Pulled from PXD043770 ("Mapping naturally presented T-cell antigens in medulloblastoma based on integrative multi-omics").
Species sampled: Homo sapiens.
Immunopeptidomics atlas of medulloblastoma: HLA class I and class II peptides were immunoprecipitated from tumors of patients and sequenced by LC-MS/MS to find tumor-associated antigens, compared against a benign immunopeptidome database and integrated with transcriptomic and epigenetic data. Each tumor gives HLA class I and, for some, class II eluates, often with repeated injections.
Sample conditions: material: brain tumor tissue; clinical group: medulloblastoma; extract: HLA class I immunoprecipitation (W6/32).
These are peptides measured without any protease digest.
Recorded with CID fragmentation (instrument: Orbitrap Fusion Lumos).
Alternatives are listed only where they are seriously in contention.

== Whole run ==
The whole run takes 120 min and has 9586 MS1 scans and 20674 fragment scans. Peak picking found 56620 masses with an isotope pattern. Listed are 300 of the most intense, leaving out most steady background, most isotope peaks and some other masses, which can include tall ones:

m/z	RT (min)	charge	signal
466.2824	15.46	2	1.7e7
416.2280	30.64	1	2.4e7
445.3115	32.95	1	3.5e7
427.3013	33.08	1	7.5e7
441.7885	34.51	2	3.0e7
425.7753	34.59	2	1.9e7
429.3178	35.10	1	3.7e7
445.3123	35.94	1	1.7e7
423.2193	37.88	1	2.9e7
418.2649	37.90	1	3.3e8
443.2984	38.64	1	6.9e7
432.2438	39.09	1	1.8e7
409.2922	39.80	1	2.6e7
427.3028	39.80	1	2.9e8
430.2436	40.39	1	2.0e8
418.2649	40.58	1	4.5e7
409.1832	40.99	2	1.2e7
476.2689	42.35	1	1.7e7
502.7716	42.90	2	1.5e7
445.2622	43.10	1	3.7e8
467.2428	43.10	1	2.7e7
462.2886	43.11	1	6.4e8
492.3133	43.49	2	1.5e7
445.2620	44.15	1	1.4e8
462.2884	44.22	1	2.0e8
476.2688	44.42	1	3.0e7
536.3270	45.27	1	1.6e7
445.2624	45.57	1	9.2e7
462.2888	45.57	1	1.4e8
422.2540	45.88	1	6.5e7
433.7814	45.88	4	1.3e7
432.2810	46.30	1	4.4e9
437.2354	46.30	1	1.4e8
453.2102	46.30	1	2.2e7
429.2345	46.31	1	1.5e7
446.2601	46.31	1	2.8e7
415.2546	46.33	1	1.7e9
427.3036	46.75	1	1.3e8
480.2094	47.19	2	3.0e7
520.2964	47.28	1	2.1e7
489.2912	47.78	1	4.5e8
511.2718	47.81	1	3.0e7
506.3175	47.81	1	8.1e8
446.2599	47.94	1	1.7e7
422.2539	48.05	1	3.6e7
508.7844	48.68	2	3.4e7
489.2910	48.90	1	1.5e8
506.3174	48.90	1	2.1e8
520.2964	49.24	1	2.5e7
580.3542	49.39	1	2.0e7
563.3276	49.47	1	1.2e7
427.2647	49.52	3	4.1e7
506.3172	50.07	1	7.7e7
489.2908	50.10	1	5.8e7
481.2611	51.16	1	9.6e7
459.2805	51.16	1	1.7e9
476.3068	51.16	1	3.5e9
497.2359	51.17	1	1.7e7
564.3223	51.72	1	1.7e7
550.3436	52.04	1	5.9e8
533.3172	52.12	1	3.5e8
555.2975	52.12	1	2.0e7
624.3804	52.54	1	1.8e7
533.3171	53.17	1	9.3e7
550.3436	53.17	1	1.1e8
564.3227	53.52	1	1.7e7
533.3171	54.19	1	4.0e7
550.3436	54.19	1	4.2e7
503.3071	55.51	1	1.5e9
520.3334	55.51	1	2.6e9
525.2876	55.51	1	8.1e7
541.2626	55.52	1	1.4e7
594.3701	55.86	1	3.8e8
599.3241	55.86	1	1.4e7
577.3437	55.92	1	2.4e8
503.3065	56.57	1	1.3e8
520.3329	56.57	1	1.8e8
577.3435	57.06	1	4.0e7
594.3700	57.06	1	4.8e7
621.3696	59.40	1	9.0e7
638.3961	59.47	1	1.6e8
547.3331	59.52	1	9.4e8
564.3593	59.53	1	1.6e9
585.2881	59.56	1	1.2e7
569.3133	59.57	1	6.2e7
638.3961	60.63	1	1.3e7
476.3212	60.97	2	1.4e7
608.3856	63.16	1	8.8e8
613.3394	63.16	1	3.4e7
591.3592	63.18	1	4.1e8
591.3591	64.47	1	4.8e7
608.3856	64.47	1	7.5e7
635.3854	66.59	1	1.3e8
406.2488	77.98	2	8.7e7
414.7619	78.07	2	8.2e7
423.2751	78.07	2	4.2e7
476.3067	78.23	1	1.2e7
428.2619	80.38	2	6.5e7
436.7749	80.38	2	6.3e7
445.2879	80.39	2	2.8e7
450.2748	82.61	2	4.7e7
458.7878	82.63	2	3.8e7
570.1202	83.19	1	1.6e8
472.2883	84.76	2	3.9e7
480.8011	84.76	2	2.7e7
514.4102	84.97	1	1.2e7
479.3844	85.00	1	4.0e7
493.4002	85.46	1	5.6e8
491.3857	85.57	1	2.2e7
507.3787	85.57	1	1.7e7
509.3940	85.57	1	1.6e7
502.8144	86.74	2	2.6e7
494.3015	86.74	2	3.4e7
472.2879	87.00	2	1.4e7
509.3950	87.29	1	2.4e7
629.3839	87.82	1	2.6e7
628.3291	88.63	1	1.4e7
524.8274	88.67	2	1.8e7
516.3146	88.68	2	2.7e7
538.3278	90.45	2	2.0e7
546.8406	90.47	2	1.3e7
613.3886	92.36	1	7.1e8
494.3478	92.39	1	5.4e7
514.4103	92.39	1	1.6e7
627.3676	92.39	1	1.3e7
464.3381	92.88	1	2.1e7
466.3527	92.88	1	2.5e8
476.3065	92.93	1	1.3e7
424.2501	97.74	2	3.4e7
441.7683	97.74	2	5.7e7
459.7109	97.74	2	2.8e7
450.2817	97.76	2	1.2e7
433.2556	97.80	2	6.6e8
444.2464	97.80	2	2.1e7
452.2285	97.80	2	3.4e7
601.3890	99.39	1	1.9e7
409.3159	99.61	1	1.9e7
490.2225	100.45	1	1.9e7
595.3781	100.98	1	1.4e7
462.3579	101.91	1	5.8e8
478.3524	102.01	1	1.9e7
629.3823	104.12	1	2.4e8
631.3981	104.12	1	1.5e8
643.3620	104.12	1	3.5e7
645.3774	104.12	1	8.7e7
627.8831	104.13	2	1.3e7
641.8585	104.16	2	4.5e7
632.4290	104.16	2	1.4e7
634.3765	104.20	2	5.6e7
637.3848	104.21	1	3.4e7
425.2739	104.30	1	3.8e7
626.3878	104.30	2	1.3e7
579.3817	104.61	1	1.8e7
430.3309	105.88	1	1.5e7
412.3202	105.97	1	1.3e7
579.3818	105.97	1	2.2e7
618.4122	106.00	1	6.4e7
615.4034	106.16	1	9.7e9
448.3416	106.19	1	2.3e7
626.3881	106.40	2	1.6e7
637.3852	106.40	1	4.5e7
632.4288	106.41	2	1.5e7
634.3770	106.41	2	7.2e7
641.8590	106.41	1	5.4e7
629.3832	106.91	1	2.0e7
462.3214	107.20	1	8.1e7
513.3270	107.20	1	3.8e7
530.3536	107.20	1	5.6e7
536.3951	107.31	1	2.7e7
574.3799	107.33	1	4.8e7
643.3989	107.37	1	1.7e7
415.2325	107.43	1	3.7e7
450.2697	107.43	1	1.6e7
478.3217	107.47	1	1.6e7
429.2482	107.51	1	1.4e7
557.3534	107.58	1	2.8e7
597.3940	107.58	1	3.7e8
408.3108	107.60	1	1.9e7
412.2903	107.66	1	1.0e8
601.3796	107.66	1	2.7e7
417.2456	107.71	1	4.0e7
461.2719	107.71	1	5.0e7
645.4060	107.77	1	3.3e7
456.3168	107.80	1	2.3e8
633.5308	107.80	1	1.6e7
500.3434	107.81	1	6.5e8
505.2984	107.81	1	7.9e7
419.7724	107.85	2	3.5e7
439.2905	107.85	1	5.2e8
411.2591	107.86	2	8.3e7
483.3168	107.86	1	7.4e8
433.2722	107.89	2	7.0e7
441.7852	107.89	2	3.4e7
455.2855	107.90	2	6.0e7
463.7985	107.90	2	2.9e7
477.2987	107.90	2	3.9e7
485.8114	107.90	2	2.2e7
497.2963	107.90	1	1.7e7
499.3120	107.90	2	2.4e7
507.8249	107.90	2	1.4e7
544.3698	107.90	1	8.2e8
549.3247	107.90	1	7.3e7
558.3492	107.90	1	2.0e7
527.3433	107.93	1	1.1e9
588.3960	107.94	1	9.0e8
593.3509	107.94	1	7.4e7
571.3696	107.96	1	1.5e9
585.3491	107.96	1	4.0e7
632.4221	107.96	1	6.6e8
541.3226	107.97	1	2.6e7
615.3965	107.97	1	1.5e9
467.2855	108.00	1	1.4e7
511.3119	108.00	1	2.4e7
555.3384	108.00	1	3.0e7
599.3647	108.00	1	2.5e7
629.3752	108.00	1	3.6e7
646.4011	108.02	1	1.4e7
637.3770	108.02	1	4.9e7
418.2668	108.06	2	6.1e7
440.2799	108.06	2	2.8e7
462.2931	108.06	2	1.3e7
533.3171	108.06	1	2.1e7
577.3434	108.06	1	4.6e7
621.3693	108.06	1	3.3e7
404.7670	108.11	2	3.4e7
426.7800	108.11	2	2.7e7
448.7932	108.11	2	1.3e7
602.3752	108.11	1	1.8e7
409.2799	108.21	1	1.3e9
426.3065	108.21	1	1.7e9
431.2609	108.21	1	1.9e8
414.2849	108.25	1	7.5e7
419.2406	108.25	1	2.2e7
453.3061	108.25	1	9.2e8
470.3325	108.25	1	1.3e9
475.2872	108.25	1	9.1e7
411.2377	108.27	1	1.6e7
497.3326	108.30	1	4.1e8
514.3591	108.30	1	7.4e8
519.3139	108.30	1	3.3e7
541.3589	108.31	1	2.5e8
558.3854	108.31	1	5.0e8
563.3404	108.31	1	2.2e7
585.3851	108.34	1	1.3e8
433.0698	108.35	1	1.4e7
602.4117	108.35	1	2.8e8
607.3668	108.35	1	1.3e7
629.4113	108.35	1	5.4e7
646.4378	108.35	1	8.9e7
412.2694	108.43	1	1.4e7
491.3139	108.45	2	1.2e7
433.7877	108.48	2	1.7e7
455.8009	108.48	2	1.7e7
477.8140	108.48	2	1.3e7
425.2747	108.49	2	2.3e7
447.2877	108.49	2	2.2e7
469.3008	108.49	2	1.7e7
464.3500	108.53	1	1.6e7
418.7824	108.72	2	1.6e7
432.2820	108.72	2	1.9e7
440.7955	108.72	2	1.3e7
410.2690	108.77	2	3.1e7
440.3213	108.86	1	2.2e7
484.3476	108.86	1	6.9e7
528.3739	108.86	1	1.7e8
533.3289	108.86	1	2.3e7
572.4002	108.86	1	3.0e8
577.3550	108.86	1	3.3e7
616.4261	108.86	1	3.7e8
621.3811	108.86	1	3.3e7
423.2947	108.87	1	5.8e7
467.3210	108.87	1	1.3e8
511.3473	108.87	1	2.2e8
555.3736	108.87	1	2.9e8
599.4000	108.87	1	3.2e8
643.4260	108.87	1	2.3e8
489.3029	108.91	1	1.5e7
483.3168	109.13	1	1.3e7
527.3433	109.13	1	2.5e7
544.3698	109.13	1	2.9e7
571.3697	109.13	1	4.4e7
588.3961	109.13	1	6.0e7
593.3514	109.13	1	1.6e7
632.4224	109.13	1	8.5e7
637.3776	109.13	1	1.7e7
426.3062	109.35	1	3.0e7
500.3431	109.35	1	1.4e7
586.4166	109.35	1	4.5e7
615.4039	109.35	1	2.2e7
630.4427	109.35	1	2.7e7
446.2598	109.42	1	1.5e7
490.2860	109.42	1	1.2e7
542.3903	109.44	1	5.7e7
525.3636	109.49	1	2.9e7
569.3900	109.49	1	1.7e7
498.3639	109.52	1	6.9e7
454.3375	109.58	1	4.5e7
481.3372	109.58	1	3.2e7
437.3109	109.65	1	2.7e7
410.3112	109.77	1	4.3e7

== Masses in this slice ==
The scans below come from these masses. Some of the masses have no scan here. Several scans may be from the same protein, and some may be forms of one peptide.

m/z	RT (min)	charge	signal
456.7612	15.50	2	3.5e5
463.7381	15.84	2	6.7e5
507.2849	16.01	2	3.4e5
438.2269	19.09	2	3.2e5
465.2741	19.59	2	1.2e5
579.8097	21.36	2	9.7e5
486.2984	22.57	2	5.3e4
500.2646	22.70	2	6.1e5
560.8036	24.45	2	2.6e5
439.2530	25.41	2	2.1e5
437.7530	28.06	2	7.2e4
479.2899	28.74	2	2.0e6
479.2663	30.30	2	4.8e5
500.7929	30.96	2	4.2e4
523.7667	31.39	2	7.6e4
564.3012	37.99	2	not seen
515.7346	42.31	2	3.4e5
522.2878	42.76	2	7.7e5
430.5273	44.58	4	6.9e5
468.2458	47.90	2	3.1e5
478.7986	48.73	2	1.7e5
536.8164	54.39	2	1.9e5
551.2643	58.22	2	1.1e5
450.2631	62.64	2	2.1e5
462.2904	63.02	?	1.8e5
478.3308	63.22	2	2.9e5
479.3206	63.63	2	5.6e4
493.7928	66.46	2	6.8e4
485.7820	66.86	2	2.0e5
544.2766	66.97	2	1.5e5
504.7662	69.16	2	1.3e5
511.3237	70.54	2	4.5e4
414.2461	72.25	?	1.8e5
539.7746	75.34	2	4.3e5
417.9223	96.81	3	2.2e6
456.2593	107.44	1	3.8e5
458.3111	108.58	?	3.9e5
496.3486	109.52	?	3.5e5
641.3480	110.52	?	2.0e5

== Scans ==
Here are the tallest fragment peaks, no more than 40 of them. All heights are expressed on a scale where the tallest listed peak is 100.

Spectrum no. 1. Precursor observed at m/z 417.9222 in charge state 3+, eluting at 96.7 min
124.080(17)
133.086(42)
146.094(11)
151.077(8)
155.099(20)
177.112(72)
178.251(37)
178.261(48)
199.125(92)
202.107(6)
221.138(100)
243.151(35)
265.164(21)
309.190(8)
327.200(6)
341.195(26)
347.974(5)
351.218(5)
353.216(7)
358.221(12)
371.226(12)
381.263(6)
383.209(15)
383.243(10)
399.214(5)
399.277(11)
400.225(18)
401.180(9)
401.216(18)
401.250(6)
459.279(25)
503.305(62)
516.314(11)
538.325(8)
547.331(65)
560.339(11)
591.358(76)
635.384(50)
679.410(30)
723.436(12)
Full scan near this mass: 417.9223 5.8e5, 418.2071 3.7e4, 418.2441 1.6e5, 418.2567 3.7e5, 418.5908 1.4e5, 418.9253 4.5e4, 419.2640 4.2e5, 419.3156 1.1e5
Hits: no peptide assigned

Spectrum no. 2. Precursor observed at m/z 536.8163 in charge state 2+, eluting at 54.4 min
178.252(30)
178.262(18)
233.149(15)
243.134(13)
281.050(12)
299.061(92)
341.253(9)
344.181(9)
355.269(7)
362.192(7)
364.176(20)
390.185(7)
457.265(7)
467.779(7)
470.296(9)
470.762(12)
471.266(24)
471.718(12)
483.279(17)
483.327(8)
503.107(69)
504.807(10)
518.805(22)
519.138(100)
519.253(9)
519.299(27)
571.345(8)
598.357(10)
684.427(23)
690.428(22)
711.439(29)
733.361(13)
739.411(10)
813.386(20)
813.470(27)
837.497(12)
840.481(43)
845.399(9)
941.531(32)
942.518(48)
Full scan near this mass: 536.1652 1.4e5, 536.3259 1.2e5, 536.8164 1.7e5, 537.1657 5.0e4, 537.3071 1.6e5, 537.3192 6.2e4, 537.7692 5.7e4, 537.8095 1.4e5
Hits:
* KIIQDIETI | almost certain
Peaks accounted for: {"233.149": "y2", "362.192": "y3", "355.269": "b3", "483.327": "b4", "598.357": "b5", "711.439": "b6", "840.481": "b7", "941.531": "b8", "471.266": "b8++", "344.181": "y3-H2O", "457.265": "y4-H2O"}
Probable co-eluting peptide: KIVETIEEL, 2+, precursor 537.31. Ions: b3 341.253, y3 390.185, b4 470.296, b5 571.345, b6 684.427, y6 733.361, b7 813.470, b8 942.518

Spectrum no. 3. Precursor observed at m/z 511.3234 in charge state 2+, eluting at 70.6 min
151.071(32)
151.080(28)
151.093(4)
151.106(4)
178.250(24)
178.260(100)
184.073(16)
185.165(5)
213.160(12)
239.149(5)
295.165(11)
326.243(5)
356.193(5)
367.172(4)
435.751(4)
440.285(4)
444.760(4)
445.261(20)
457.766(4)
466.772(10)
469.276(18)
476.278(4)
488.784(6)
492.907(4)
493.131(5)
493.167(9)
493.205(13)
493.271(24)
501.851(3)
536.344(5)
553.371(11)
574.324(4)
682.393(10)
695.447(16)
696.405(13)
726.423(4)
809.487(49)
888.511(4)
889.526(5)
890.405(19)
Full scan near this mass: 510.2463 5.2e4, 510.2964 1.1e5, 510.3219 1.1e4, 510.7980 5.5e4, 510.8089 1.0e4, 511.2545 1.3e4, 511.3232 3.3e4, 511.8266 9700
Hits:
* LVINIIHSL | almost certain
Peaks accounted for: {"356.193": "y3", "469.276": "y4", "696.405": "y6", "809.487": "y7", "213.160": "b2", "326.243": "b3", "440.285": "b4", "553.371": "b5", "536.344": "b5-NH3", "185.165": "a2"}

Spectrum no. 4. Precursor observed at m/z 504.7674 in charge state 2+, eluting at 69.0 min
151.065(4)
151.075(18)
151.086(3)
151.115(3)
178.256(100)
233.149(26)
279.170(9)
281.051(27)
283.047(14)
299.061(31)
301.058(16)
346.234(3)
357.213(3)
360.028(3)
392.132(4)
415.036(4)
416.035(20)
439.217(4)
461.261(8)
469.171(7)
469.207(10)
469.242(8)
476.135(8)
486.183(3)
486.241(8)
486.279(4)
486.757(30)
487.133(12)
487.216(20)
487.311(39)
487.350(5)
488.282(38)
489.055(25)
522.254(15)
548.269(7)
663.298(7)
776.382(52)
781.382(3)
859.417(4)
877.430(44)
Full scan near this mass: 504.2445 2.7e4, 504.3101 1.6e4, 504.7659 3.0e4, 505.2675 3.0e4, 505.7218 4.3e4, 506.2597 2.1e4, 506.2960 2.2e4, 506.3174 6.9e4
Hits:
* M[Oxidation]TSLVDLTL | almost certain
Peaks accounted for: {"233.149": "y2", "346.234": "y3", "461.261": "y4", "548.269": "b5", "663.298": "b6", "776.382": "b7", "877.430": "b8", "859.417": "b8-H2O"}

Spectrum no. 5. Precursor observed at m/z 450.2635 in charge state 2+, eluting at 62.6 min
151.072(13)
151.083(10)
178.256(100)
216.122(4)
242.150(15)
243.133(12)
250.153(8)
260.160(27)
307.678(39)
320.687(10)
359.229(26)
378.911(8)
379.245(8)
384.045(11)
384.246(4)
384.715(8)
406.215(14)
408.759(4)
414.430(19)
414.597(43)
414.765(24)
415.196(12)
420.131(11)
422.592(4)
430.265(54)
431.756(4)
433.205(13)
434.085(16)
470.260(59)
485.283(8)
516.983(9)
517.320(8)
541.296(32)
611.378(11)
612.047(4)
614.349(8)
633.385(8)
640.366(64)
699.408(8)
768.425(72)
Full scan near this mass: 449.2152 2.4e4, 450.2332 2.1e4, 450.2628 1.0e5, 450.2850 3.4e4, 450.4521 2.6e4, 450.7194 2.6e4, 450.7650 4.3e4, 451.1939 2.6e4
Hits:
* GEGLLAVQI | highly likely
Peaks accounted for: {"260.160": "y2", "359.229": "y3", "430.265": "y4", "470.260": "b5", "541.296": "b6", "640.366": "b7", "768.425": "b8", "242.150": "y2-H2O", "243.133": "y2-NH3"}

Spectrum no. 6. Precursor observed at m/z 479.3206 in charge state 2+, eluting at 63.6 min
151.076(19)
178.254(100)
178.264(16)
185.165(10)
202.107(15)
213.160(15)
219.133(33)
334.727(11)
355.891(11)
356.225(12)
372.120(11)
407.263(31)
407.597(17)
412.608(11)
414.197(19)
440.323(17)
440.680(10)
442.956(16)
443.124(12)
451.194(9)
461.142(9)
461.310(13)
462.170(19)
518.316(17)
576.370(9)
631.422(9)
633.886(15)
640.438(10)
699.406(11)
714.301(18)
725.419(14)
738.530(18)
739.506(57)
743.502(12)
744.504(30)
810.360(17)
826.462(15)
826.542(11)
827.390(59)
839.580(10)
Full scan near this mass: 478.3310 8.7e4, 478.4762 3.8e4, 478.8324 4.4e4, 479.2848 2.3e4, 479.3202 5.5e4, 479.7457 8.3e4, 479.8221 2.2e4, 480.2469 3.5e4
Hits:
* KVIVSLVSL | almost certain
Peaks accounted for: {"219.133": "y2", "518.316": "y5", "440.323": "b4", "640.438": "b6", "739.506": "b7", "826.542": "b8"}

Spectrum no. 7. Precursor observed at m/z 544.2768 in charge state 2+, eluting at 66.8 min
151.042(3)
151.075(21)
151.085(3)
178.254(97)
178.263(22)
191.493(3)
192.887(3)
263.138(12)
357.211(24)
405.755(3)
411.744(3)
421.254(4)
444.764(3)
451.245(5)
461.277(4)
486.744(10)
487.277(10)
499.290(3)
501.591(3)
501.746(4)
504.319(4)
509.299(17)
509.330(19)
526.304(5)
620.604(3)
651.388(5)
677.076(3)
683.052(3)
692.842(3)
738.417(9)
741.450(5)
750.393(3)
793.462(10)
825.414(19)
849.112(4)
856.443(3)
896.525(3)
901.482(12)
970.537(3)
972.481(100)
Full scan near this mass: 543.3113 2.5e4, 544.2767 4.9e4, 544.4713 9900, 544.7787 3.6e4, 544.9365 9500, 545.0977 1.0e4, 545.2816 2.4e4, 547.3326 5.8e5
Hits:
* GEYSFKIFP | almost certain
Peaks accounted for: {"263.138": "y2", "504.319": "y4", "651.388": "y5", "738.417": "y6", "901.482": "y7", "451.245": "y7++", "825.414": "b7", "972.481": "b8", "486.744": "b8++"}

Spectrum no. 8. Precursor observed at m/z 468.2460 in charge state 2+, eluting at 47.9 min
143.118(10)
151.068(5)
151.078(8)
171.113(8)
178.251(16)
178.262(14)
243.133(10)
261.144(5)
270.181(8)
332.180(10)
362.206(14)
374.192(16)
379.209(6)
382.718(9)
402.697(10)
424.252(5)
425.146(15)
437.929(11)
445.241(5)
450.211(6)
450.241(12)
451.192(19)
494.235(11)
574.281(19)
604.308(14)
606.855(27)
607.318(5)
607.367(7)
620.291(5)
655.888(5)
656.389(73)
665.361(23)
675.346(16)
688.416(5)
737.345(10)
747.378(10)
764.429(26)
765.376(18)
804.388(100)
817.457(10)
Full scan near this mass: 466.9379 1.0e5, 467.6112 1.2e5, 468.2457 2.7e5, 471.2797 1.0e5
Hits:
* VVYGGGAAEI | highly likely
Peaks accounted for: {"261.144": "y2", "332.180": "y3", "574.281": "y7", "737.345": "y8", "362.206": "b3", "604.308": "b7", "675.346": "b8", "804.388": "b9", "243.133": "y2-H2O"}

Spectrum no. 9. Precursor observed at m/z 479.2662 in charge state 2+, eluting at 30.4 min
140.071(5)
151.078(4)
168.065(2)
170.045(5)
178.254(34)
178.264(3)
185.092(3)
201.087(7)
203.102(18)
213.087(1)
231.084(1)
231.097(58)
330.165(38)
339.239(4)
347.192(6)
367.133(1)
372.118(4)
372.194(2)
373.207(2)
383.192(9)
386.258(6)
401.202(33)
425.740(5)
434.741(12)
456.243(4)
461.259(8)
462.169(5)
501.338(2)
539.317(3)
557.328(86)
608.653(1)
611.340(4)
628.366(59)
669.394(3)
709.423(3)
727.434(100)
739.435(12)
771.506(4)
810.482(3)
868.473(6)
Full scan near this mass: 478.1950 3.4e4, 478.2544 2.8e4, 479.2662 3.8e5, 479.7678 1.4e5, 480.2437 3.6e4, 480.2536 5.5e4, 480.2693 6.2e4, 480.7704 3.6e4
Hits:
* TEVAPLKEA | almost certain
Peaks accounted for: {"347.192": "y3", "557.328": "y5", "628.366": "y6", "727.434": "y7", "231.097": "b2", "330.165": "b3", "401.202": "b4", "611.340": "b6", "739.435": "b7", "868.473": "b8", "434.741": "b8++", "201.087": "y2-H2O", "539.317": "y5-H2O", "709.423": "y7-H2O", "213.087": "b2-H2O", "383.192": "b4-H2O", "425.740": "b8-H2O++", "203.102": "a2", "373.207": "a4", "339.239": "PLK internal"}

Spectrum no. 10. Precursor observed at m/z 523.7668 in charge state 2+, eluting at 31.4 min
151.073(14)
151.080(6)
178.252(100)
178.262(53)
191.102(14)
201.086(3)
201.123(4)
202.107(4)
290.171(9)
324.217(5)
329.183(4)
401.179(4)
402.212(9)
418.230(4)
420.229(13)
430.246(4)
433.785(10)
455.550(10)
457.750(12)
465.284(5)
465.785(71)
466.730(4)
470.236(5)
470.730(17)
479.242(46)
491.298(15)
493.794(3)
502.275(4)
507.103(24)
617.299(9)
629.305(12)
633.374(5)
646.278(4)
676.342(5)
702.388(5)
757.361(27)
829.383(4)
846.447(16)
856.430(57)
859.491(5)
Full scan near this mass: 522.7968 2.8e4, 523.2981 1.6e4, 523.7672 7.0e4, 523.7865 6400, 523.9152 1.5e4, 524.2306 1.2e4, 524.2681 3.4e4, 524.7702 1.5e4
Hits:
* AEKNWQVTA | almost certain
Peaks accounted for: {"191.102": "y2", "290.171": "y3", "418.230": "y4", "846.447": "y7", "201.086": "b2", "329.183": "b3", "629.305": "b5", "757.361": "b6", "856.430": "b7", "479.242": "b8++", "470.236": "b8-H2O++", "470.730": "b8-NH3++"}

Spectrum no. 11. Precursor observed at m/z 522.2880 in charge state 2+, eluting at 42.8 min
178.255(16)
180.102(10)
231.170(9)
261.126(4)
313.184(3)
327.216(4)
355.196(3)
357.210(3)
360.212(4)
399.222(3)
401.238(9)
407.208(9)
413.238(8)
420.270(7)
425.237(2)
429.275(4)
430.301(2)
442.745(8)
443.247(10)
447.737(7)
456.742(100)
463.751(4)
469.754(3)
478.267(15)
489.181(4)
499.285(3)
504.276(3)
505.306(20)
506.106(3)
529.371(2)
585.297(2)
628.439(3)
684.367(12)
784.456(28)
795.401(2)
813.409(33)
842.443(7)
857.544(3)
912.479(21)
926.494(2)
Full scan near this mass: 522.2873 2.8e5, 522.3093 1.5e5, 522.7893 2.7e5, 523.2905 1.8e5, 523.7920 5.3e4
Hits:
* AVREEVEVL | highly likely
Peaks accounted for: {"231.170": "y2", "360.212": "y3", "327.216": "b3", "585.297": "b5", "684.367": "b6", "813.409": "b7", "407.208": "b7++", "912.479": "b8", "456.742": "b8++", "795.401": "b7-H2O", "447.737": "b8-H2O++"}

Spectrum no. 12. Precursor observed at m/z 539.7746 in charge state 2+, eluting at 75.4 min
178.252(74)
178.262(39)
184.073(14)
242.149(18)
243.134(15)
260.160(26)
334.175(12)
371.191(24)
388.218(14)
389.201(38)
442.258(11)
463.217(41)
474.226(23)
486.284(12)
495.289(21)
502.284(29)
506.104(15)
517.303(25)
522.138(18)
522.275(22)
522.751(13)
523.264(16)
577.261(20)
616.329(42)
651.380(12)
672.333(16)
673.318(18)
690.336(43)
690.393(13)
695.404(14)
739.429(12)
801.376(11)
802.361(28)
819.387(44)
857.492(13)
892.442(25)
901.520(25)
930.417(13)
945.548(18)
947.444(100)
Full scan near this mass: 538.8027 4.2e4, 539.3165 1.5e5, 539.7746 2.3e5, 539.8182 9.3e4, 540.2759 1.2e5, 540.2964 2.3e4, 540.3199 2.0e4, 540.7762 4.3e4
Hits:
* SVFENLEQL | almost certain
Peaks accounted for: {"260.160": "y2", "389.201": "y3", "502.284": "y4", "616.329": "y5", "892.442": "y7", "334.175": "b3", "463.217": "b4", "577.261": "b5", "690.336": "b6", "819.387": "b7", "947.444": "b8", "242.149": "y2-H2O", "243.134": "y2-NH3", "371.191": "y3-H2O", "672.333": "b6-H2O", "673.318": "b6-NH3", "801.376": "b7-H2O", "802.361": "b7-NH3", "930.417": "b8-NH3"}

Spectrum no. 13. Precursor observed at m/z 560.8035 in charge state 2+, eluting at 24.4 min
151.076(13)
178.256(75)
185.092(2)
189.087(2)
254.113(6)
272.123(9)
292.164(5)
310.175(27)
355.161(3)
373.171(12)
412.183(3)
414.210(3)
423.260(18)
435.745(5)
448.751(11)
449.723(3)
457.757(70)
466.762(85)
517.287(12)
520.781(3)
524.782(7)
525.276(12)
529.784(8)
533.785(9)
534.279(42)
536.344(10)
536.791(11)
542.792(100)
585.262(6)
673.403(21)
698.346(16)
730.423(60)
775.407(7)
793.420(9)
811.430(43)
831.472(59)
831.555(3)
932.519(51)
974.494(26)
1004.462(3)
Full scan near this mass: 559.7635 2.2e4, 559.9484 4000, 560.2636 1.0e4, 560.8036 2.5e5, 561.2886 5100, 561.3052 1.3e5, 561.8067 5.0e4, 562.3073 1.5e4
Hits:
* STTTGHLIYK | almost certain
Peaks accounted for: {"310.175": "y2", "423.260": "y3", "536.344": "y4", "673.403": "y5", "730.423": "y6", "831.472": "y7", "932.519": "y8", "466.762": "y8++", "517.287": "y9++", "189.087": "b2", "585.262": "b6", "698.346": "b7", "811.430": "b8", "974.494": "b9", "292.164": "y2-H2O", "457.757": "y8-H2O++", "272.123": "b3-H2O", "373.171": "b4-H2O", "793.420": "b8-H2O"}

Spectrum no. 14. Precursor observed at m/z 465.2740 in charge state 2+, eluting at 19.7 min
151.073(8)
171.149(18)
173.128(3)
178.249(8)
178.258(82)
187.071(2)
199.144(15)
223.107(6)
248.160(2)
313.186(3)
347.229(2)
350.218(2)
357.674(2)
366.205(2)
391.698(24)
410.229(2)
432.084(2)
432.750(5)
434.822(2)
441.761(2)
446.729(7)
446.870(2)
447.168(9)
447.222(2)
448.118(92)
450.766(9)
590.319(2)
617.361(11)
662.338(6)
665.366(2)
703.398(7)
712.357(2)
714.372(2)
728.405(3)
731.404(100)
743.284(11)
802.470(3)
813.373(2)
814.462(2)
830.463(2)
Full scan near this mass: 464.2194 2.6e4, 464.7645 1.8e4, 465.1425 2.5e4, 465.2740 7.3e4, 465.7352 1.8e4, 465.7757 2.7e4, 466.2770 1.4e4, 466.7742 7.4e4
Hits:
* VVNGNVVTK | almost certain
Peaks accounted for: {"248.160": "y2", "347.229": "y3", "617.361": "y6", "731.404": "y7", "366.205": "y7++", "199.144": "b2", "313.186": "b3", "714.372": "y7-NH3", "665.366": "b7-NH3", "171.149": "a2"}

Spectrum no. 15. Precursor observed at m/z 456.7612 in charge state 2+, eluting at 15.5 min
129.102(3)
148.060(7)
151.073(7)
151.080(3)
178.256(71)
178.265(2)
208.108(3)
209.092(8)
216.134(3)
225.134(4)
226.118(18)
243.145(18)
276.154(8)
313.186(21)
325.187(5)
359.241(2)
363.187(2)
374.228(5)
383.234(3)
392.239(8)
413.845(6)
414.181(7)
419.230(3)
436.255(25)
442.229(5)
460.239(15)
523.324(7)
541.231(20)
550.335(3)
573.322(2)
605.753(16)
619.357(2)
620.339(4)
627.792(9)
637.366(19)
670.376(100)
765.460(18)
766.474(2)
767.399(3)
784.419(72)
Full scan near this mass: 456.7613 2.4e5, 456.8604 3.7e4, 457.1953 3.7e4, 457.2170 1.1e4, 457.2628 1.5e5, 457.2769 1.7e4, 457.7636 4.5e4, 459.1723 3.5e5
Hits:
* KNPLPSKE | almost certain
Peaks accounted for: {"148.060": "y1", "276.154": "y2", "363.187": "y3", "460.239": "y4", "573.322": "y5", "670.376": "y6", "784.419": "y7", "243.145": "b2", "550.335": "b5", "637.366": "b6", "765.460": "b7", "383.234": "b7++", "442.229": "y4-H2O", "767.399": "y7-NH3", "225.134": "b2-H2O", "226.118": "b2-NH3", "436.255": "b4-NH3", "619.357": "b6-H2O", "620.339": "b6-NH3", "374.228": "b7-H2O++", "216.134": "SK internal", "313.186": "PSK internal", "325.187": "NPL internal", "523.324": "PLPSK internal"}

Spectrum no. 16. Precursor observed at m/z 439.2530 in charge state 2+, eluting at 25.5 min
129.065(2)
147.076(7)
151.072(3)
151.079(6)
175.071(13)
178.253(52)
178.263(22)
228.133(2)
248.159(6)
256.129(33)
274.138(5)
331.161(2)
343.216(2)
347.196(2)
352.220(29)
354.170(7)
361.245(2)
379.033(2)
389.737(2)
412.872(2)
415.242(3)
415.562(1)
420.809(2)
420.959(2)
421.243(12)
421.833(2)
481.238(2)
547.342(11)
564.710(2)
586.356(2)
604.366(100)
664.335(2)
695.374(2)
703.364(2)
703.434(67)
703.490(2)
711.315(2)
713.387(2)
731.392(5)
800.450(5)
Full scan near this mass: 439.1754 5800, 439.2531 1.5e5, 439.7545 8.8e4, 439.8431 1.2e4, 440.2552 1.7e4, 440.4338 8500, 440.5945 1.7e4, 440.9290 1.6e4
Hits:
* SSVGSVITK | almost certain
Peaks accounted for: {"248.159": "y2", "361.245": "y3", "547.342": "y5", "604.366": "y6", "703.434": "y7", "352.220": "y7++", "175.071": "b2", "274.138": "b3", "331.161": "b4", "731.392": "b8", "586.356": "y6-H2O", "343.216": "y7-H2O++", "256.129": "b3-H2O", "713.387": "b8-H2O", "147.076": "a2"}

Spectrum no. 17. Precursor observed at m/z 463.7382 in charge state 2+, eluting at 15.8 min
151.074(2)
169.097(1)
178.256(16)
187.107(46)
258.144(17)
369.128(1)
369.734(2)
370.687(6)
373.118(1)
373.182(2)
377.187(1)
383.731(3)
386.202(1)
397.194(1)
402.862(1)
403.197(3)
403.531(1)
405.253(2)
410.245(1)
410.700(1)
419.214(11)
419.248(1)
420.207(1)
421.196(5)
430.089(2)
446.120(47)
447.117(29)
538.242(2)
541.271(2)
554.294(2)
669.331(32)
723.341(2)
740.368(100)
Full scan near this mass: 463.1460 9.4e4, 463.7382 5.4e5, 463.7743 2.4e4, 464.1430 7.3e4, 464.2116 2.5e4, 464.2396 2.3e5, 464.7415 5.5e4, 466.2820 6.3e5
Hits:
* RESPAQAPA | almost certain
Peaks accounted for: {"187.107": "y2", "258.144": "y3", "386.202": "y4", "554.294": "y6", "373.182": "b3", "541.271": "b5", "669.331": "b6", "740.368": "b7", "370.687": "b7++", "419.214": "b8++", "169.097": "y2-H2O", "723.341": "b7-NH3", "410.700": "b8-NH3++"}

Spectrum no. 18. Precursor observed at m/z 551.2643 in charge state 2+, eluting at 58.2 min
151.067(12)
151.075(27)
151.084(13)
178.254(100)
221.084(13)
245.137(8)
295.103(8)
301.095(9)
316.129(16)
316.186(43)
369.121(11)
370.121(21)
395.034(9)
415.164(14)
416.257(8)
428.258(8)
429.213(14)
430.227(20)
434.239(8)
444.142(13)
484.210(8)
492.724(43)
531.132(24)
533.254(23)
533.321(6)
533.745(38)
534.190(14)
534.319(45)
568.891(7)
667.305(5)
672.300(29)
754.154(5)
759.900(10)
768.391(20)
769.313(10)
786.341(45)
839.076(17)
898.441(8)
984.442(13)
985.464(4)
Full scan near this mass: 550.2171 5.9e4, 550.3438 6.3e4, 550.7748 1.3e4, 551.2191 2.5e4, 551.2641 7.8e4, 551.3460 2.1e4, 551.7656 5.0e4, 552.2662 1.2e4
Hits:
* WEIENNPTV | almost certain
Peaks accounted for: {"316.186": "y3", "430.227": "y4", "316.129": "b2", "429.213": "b3", "672.300": "b5", "786.341": "b6", "984.442": "b8", "768.391": "y7-H2O", "769.313": "b6-NH3"}

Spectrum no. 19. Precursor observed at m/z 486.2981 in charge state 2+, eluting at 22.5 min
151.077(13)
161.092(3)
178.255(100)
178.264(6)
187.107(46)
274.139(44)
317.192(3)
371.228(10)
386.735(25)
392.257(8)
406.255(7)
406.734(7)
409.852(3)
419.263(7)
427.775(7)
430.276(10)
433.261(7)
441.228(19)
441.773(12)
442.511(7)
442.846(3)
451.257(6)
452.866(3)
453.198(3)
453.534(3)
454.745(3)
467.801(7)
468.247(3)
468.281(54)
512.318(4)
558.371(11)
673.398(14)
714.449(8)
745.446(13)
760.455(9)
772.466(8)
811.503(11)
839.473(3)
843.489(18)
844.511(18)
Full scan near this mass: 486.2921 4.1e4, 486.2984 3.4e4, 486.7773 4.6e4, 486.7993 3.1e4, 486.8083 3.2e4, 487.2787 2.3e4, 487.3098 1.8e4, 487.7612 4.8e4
Hits:
* KELKQLAAA | highly likely
Peaks accounted for: {"161.092": "y2", "714.449": "y7", "843.489": "y8", "371.228": "b3", "811.503": "b7", "406.255": "b7++", "441.773": "b8++", "433.261": "b8-NH3++"}

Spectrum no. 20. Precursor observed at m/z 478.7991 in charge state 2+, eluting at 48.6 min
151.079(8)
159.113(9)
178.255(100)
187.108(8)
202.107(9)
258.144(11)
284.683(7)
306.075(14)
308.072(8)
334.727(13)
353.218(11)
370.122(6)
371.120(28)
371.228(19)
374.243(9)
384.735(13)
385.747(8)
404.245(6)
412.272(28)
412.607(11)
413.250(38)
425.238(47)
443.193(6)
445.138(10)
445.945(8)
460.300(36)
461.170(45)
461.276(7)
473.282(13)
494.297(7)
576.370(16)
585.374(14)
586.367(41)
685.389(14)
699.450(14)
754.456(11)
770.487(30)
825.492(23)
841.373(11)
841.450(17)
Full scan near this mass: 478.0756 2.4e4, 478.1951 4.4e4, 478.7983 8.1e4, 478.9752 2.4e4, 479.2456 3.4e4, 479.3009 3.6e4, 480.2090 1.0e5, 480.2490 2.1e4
Hits:
* SVALINRAL | almost certain
Peaks accounted for: {"473.282": "y4", "586.367": "y5", "699.450": "y6", "770.487": "y7", "385.747": "y7++", "187.108": "b2", "258.144": "b3", "371.228": "b4", "754.456": "b7", "825.492": "b8", "413.250": "b8++", "353.218": "b4-H2O", "404.245": "b8-H2O++", "159.113": "a2"}

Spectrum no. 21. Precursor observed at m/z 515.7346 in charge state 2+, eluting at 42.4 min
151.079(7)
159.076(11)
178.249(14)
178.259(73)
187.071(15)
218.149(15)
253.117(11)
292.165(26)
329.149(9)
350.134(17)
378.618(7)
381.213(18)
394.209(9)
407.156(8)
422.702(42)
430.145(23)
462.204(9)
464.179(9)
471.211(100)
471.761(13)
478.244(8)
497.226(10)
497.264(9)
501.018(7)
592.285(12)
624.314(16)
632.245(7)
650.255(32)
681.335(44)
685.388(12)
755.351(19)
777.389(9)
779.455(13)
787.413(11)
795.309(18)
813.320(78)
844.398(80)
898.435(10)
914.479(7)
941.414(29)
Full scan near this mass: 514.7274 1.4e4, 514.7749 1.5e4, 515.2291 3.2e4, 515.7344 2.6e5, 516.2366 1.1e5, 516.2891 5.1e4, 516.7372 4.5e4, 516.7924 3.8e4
Hits:
* GEYGGWYKA | almost certain
Peaks accounted for: {"218.149": "y2", "381.213": "y3", "624.314": "y5", "681.335": "y6", "844.398": "y7", "422.702": "y7++", "187.071": "b2", "350.134": "b3", "407.156": "b4", "464.179": "b5", "650.255": "b6", "813.320": "b7", "941.414": "b8", "471.211": "b8++", "632.245": "b6-H2O", "795.309": "b7-H2O", "462.204": "b8-H2O++", "159.076": "a2", "292.165": "YK internal", "478.244": "WYK internal"}

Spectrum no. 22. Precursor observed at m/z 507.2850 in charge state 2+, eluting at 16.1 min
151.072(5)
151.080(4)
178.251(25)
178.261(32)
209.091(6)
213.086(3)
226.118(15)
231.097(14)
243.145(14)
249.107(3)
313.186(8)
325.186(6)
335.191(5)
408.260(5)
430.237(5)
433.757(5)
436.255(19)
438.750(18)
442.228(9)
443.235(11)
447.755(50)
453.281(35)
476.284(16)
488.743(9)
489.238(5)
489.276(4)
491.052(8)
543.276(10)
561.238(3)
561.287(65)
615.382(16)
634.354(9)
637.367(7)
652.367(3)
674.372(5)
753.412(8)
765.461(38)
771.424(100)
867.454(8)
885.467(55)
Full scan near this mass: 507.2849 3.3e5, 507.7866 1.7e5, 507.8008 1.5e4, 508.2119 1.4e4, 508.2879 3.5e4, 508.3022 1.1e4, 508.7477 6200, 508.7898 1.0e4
Compared with scan 15, the neutral mass is about 101.05 Da heavier. Recurring here: that scan's b2, b6 and b7. Moved by the same mass: scan 15's y1 to 249.107 (y2 here), y4 to 561.287 (y5 here), y5 to 674.372 (y6 here), y6 to 771.424 (y7 here), y7 to 885.467 (y8 here).
Hits:
* KNPLPSKET | almost certain
Peaks accounted for: {"249.107": "y2", "561.287": "y5", "674.372": "y6", "771.424": "y7", "885.467": "y8", "443.235": "y8++", "243.145": "b2", "453.281": "b4", "637.367": "b6", "765.461": "b7", "447.755": "b8++", "231.097": "y2-H2O", "543.276": "y5-H2O", "753.412": "y7-H2O", "867.454": "y8-H2O", "226.118": "b2-NH3", "436.255": "b4-NH3", "438.750": "b8-H2O++", "313.186": "PSK internal", "325.186": "NPL internal", "442.228": "PSKE internal", "652.367": "PLPSKE internal"}

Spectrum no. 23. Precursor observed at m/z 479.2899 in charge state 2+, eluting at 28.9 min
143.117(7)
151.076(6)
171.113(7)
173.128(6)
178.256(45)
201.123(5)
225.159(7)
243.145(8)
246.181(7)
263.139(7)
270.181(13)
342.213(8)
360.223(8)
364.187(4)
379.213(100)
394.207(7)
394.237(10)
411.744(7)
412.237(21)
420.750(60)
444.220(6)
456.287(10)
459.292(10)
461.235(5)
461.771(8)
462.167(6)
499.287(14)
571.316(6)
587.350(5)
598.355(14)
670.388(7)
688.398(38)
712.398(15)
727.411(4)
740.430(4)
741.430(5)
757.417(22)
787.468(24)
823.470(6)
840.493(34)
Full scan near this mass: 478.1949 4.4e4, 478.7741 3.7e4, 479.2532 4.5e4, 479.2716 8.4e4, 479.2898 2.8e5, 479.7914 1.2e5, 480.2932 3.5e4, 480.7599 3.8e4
Hits:
* AVVTQVNKV | almost certain
Peaks accounted for: {"246.181": "y2", "360.223": "y3", "459.292": "y4", "587.350": "y5", "688.398": "y6", "787.468": "y7", "394.237": "y7++", "171.113": "b2", "270.181": "b3", "499.287": "b5", "598.355": "b6", "712.398": "b7", "840.493": "b8", "420.750": "b8++", "342.213": "y3-H2O", "670.388": "y6-H2O", "823.470": "b8-NH3", "411.744": "b8-H2O++", "412.237": "b8-NH3++", "143.117": "a2", "173.128": "VT-CO internal", "201.123": "VT internal", "243.145": "NK internal"}

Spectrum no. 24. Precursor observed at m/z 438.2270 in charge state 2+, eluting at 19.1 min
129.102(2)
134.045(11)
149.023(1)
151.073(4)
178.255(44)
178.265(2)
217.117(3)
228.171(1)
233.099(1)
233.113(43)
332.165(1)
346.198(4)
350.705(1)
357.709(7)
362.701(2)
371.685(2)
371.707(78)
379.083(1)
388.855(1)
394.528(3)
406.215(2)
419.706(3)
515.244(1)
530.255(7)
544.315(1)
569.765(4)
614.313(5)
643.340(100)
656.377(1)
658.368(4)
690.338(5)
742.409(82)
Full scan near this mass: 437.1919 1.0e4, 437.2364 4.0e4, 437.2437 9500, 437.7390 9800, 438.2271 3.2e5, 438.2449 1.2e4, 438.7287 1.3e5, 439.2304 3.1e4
Hits:
* KSGDAAIVD | more likely than not
Peaks accounted for: {"134.045": "y1", "233.113": "y2", "346.198": "y3", "530.255": "b6", "643.340": "b7", "742.409": "b8", "371.707": "b8++", "362.701": "b8-H2O++"}

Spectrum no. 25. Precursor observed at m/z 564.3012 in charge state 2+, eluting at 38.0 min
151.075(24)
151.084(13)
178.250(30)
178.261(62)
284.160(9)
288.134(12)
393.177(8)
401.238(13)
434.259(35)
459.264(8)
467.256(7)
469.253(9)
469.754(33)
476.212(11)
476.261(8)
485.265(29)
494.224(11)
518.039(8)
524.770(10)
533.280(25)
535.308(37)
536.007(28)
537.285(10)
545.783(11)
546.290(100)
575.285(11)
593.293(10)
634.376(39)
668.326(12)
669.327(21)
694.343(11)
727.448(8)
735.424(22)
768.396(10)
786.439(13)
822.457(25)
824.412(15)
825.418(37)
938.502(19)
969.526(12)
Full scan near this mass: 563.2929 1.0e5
Hits:
* GTFSTVTSTVK | almost certain
Peaks accounted for: {"434.259": "y4", "535.308": "y5", "634.376": "y6", "735.424": "y7", "822.457": "y8", "969.526": "y9", "485.265": "y9++", "393.177": "b4", "494.224": "b5", "593.293": "b6", "694.343": "b7", "476.261": "y9-H2O++", "288.134": "b3-H2O", "476.212": "b5-H2O", "575.285": "b6-H2O"}

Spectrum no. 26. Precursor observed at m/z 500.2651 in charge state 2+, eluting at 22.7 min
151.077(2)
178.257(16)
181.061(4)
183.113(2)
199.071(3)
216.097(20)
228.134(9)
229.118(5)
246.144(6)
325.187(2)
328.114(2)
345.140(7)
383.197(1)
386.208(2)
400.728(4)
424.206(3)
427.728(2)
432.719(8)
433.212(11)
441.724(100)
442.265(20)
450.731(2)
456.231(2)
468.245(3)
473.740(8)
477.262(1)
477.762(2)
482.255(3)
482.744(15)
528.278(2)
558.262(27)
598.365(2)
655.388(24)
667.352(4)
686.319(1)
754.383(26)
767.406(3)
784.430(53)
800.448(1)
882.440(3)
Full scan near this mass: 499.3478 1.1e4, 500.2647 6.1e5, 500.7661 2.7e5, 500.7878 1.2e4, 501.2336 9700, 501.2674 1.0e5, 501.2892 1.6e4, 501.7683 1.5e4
Hits:
* SQEGRPVQV | almost certain
Peaks accounted for: {"246.144": "y2", "442.265": "y4", "598.365": "y5", "655.388": "y6", "784.430": "y7", "216.097": "b2", "345.140": "b3", "558.262": "b5", "754.383": "b7", "882.440": "b8", "441.724": "b8++", "228.134": "y2-H2O", "229.118": "y2-NH3", "767.406": "y7-NH3", "199.071": "b2-NH3", "328.114": "b3-NH3", "432.719": "b8-H2O++", "433.212": "b8-NH3++", "325.187": "PVQ internal"}

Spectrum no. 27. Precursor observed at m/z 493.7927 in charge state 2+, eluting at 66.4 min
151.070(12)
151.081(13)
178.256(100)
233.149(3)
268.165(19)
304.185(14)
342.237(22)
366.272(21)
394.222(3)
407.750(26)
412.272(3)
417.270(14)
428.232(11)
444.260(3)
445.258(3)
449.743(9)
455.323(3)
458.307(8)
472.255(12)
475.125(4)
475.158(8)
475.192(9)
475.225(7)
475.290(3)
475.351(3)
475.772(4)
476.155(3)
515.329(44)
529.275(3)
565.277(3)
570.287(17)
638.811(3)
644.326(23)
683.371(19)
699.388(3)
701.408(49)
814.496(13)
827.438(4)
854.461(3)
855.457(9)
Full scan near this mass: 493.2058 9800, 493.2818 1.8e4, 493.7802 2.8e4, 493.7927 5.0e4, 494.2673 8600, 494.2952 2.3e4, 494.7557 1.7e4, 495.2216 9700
Hits:
* ATLWGGLLR | almost certain
Peaks accounted for: {"458.307": "y4", "515.329": "y5", "701.408": "y6", "814.496": "y7", "407.750": "y7++", "472.255": "b4", "529.275": "b5", "699.388": "b7", "268.165": "b3-H2O", "444.260": "a4"}

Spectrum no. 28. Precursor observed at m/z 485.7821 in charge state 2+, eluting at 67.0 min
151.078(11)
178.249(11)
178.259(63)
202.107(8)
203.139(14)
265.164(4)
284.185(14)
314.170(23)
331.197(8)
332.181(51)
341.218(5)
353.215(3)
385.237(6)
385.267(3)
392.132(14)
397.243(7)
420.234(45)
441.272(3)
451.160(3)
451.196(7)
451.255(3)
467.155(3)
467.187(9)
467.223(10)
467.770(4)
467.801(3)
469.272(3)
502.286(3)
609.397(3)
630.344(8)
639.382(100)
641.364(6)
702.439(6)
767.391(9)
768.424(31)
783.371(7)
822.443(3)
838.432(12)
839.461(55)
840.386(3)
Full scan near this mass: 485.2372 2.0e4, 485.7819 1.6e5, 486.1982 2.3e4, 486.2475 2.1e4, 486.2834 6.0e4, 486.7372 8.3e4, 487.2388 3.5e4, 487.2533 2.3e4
Hits:
* QVIQGLEAL | more likely than not
* IGGINIAEAL | less likely
The fragments do not clearly separate these candidates.
Peaks accounted for, taking the likeliest candidate: {"203.139": "y2", "332.181": "y3", "502.286": "y5", "630.344": "y6", "341.218": "b3", "469.272": "b4", "639.382": "b6", "768.424": "b7", "839.461": "b8", "314.170": "y3-H2O"}

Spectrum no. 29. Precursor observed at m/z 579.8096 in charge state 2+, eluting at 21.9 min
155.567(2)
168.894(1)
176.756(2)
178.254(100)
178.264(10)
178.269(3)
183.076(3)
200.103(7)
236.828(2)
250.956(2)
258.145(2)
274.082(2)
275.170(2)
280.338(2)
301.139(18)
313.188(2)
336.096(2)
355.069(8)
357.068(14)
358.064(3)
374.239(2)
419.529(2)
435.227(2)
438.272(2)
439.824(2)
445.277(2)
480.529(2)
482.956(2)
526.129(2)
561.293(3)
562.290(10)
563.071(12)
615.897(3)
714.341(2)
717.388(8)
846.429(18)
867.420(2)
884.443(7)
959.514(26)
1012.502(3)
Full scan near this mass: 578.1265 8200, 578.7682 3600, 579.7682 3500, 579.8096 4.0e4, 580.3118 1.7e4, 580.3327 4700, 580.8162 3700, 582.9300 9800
Hits:
* AQIENSAAVQK | almost certain
Peaks accounted for: {"275.170": "y2", "374.239": "y3", "445.277": "y4", "717.388": "y7", "846.429": "y8", "959.514": "y9", "200.103": "b2", "313.188": "b3", "714.341": "b7", "884.443": "b9", "1012.502": "b10", "258.145": "y2-NH3", "183.076": "b2-NH3", "867.420": "b9-NH3"}

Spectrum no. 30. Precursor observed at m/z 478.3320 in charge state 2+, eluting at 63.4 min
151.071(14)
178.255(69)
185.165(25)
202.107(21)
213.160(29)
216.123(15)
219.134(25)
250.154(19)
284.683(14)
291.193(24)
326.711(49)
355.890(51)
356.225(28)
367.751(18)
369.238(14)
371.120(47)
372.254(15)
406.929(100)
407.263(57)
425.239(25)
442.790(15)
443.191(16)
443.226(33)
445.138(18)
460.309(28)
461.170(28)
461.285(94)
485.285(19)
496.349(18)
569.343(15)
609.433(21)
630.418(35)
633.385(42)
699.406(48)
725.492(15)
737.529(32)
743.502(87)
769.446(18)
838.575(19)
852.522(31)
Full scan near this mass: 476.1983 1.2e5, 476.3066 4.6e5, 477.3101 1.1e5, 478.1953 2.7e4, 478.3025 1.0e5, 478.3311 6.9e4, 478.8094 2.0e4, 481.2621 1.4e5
Hits:
* IVIGIIKTV | almost certain
Peaks accounted for: {"219.134": "y2", "460.309": "y4", "630.418": "y6", "743.502": "y7", "372.254": "y7++", "213.160": "b2", "496.349": "b5", "609.433": "b6", "737.529": "b7", "838.575": "b8", "725.492": "y7-H2O", "185.165": "a2"}

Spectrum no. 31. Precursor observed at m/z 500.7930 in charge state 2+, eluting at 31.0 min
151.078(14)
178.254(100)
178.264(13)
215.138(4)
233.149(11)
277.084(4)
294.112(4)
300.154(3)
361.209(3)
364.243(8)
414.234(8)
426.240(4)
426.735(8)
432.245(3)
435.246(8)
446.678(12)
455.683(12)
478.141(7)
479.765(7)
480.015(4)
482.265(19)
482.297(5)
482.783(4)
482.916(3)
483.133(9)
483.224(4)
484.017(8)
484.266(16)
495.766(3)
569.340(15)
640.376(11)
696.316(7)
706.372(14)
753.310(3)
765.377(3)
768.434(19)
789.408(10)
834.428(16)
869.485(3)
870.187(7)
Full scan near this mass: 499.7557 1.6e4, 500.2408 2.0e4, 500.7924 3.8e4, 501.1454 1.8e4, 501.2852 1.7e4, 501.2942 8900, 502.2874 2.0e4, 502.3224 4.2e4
Hits:
* KQAQLAQTL | almost certain
Peaks accounted for: {"233.149": "y2", "361.209": "y3", "432.245": "y4", "569.340": "b5", "640.376": "b6", "768.434": "b7", "869.485": "b8", "435.246": "b8++", "215.138": "y2-H2O", "414.234": "y4-H2O", "426.240": "b8-H2O++", "426.735": "b8-NH3++"}

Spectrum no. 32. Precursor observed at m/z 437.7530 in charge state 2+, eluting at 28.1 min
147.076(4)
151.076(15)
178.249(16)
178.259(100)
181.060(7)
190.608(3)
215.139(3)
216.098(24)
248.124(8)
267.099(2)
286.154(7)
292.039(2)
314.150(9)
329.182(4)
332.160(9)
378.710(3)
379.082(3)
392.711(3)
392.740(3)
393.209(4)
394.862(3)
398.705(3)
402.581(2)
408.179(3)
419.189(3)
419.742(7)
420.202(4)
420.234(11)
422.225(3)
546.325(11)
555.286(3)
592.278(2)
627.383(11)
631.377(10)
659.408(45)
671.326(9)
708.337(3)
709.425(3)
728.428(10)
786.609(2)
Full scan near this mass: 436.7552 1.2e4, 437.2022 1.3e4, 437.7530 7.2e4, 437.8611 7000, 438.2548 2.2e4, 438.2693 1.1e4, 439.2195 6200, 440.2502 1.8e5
Hits:
* SQIKGLTGA | almost certain
Peaks accounted for: {"147.076": "y2", "248.124": "y3", "546.325": "y6", "659.408": "y7", "216.098": "b2", "329.182": "b3", "627.383": "b6", "728.428": "b7"}

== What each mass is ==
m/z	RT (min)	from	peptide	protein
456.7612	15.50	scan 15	KNPLPSKE	TMSB4X
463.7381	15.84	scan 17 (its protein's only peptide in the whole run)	RESPAQAPA	DDRGK1 (rests on one peptide)
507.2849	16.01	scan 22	KNPLPSKET	TMSB4X
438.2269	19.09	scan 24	KSGDAAIVD (uncertain)	EEF1A1 (or a close relative), if the peptide is right
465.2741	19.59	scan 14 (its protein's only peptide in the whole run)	VVNGNVVTK	PTPRO (rests on one peptide)
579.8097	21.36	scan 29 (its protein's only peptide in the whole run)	AQIENSAAVQK	GBP1 (or a close relative) (rests on one peptide)
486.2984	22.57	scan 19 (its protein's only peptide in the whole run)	KELKQLAAA	SPTAN1 (rests on one peptide)
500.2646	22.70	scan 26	SQEGRPVQV	COPS6
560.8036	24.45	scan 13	STTTGHLIYK	EEF1A1 (or a close relative)
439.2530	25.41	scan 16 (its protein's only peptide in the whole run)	SSVGSVITK	TPD52 (rests on one peptide)
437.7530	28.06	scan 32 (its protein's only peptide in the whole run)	SQIKGLTGA	TMT1B (rests on one peptide)
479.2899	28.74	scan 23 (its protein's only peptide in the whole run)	AVVTQVNKV	POLR2G (rests on one peptide)
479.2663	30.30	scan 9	TEVAPLKEA	KLHL24
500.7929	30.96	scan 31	KQAQLAQTL	NUMA1
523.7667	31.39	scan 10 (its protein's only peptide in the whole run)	AEKNWQVTA	GRIA1 (rests on one peptide)
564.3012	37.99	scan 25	GTFSTVTSTVK	SRPRA
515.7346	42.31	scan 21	GEYGGWYKA	KLC1
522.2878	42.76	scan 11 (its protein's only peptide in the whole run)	AVREEVEVL	TSC22D1 (or a close relative) (rests on one peptide)
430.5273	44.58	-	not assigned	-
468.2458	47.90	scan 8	VVYGGGAAEI	CCT5
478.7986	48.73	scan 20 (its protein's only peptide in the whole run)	SVALINRAL	IQGAP1 (rests on one peptide)
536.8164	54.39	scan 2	KIIQDIETI	BTRC (or a close relative)
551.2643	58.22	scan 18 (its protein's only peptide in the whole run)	WEIENNPTV	HDGF (or a close relative) (rests on one peptide)
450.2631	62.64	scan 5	GEGLLAVQI	-
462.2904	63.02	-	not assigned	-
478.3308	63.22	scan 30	IVIGIIKTV	GUCY1B1
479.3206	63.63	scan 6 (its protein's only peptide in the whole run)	KVIVSLVSL	TMEM176B (rests on one peptide)
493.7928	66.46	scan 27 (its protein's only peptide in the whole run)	ATLWGGLLR	TMEM9B (rests on one peptide)
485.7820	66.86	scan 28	QVIQGLEAL (uncertain)	KLC1, if the peptide is right
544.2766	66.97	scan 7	GEYSFKIFP	ENG
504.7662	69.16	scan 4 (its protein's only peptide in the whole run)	M[Oxidation]TSLVDLTL	LRFN5 (rests on one peptide)
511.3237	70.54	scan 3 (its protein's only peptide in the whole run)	LVINIIHSL	NF1 (rests on one peptide)
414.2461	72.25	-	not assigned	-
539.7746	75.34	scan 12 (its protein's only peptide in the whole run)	SVFENLEQL	ATRX (rests on one peptide)
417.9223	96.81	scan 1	not assigned	-
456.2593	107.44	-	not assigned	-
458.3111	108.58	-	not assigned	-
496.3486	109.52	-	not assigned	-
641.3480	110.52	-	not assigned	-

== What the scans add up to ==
- Scans 15 and 22: 2 peptides of Thymosin beta-4 (TMSB4X, P62328). These scans cover residues 26-34 of its 44 residues.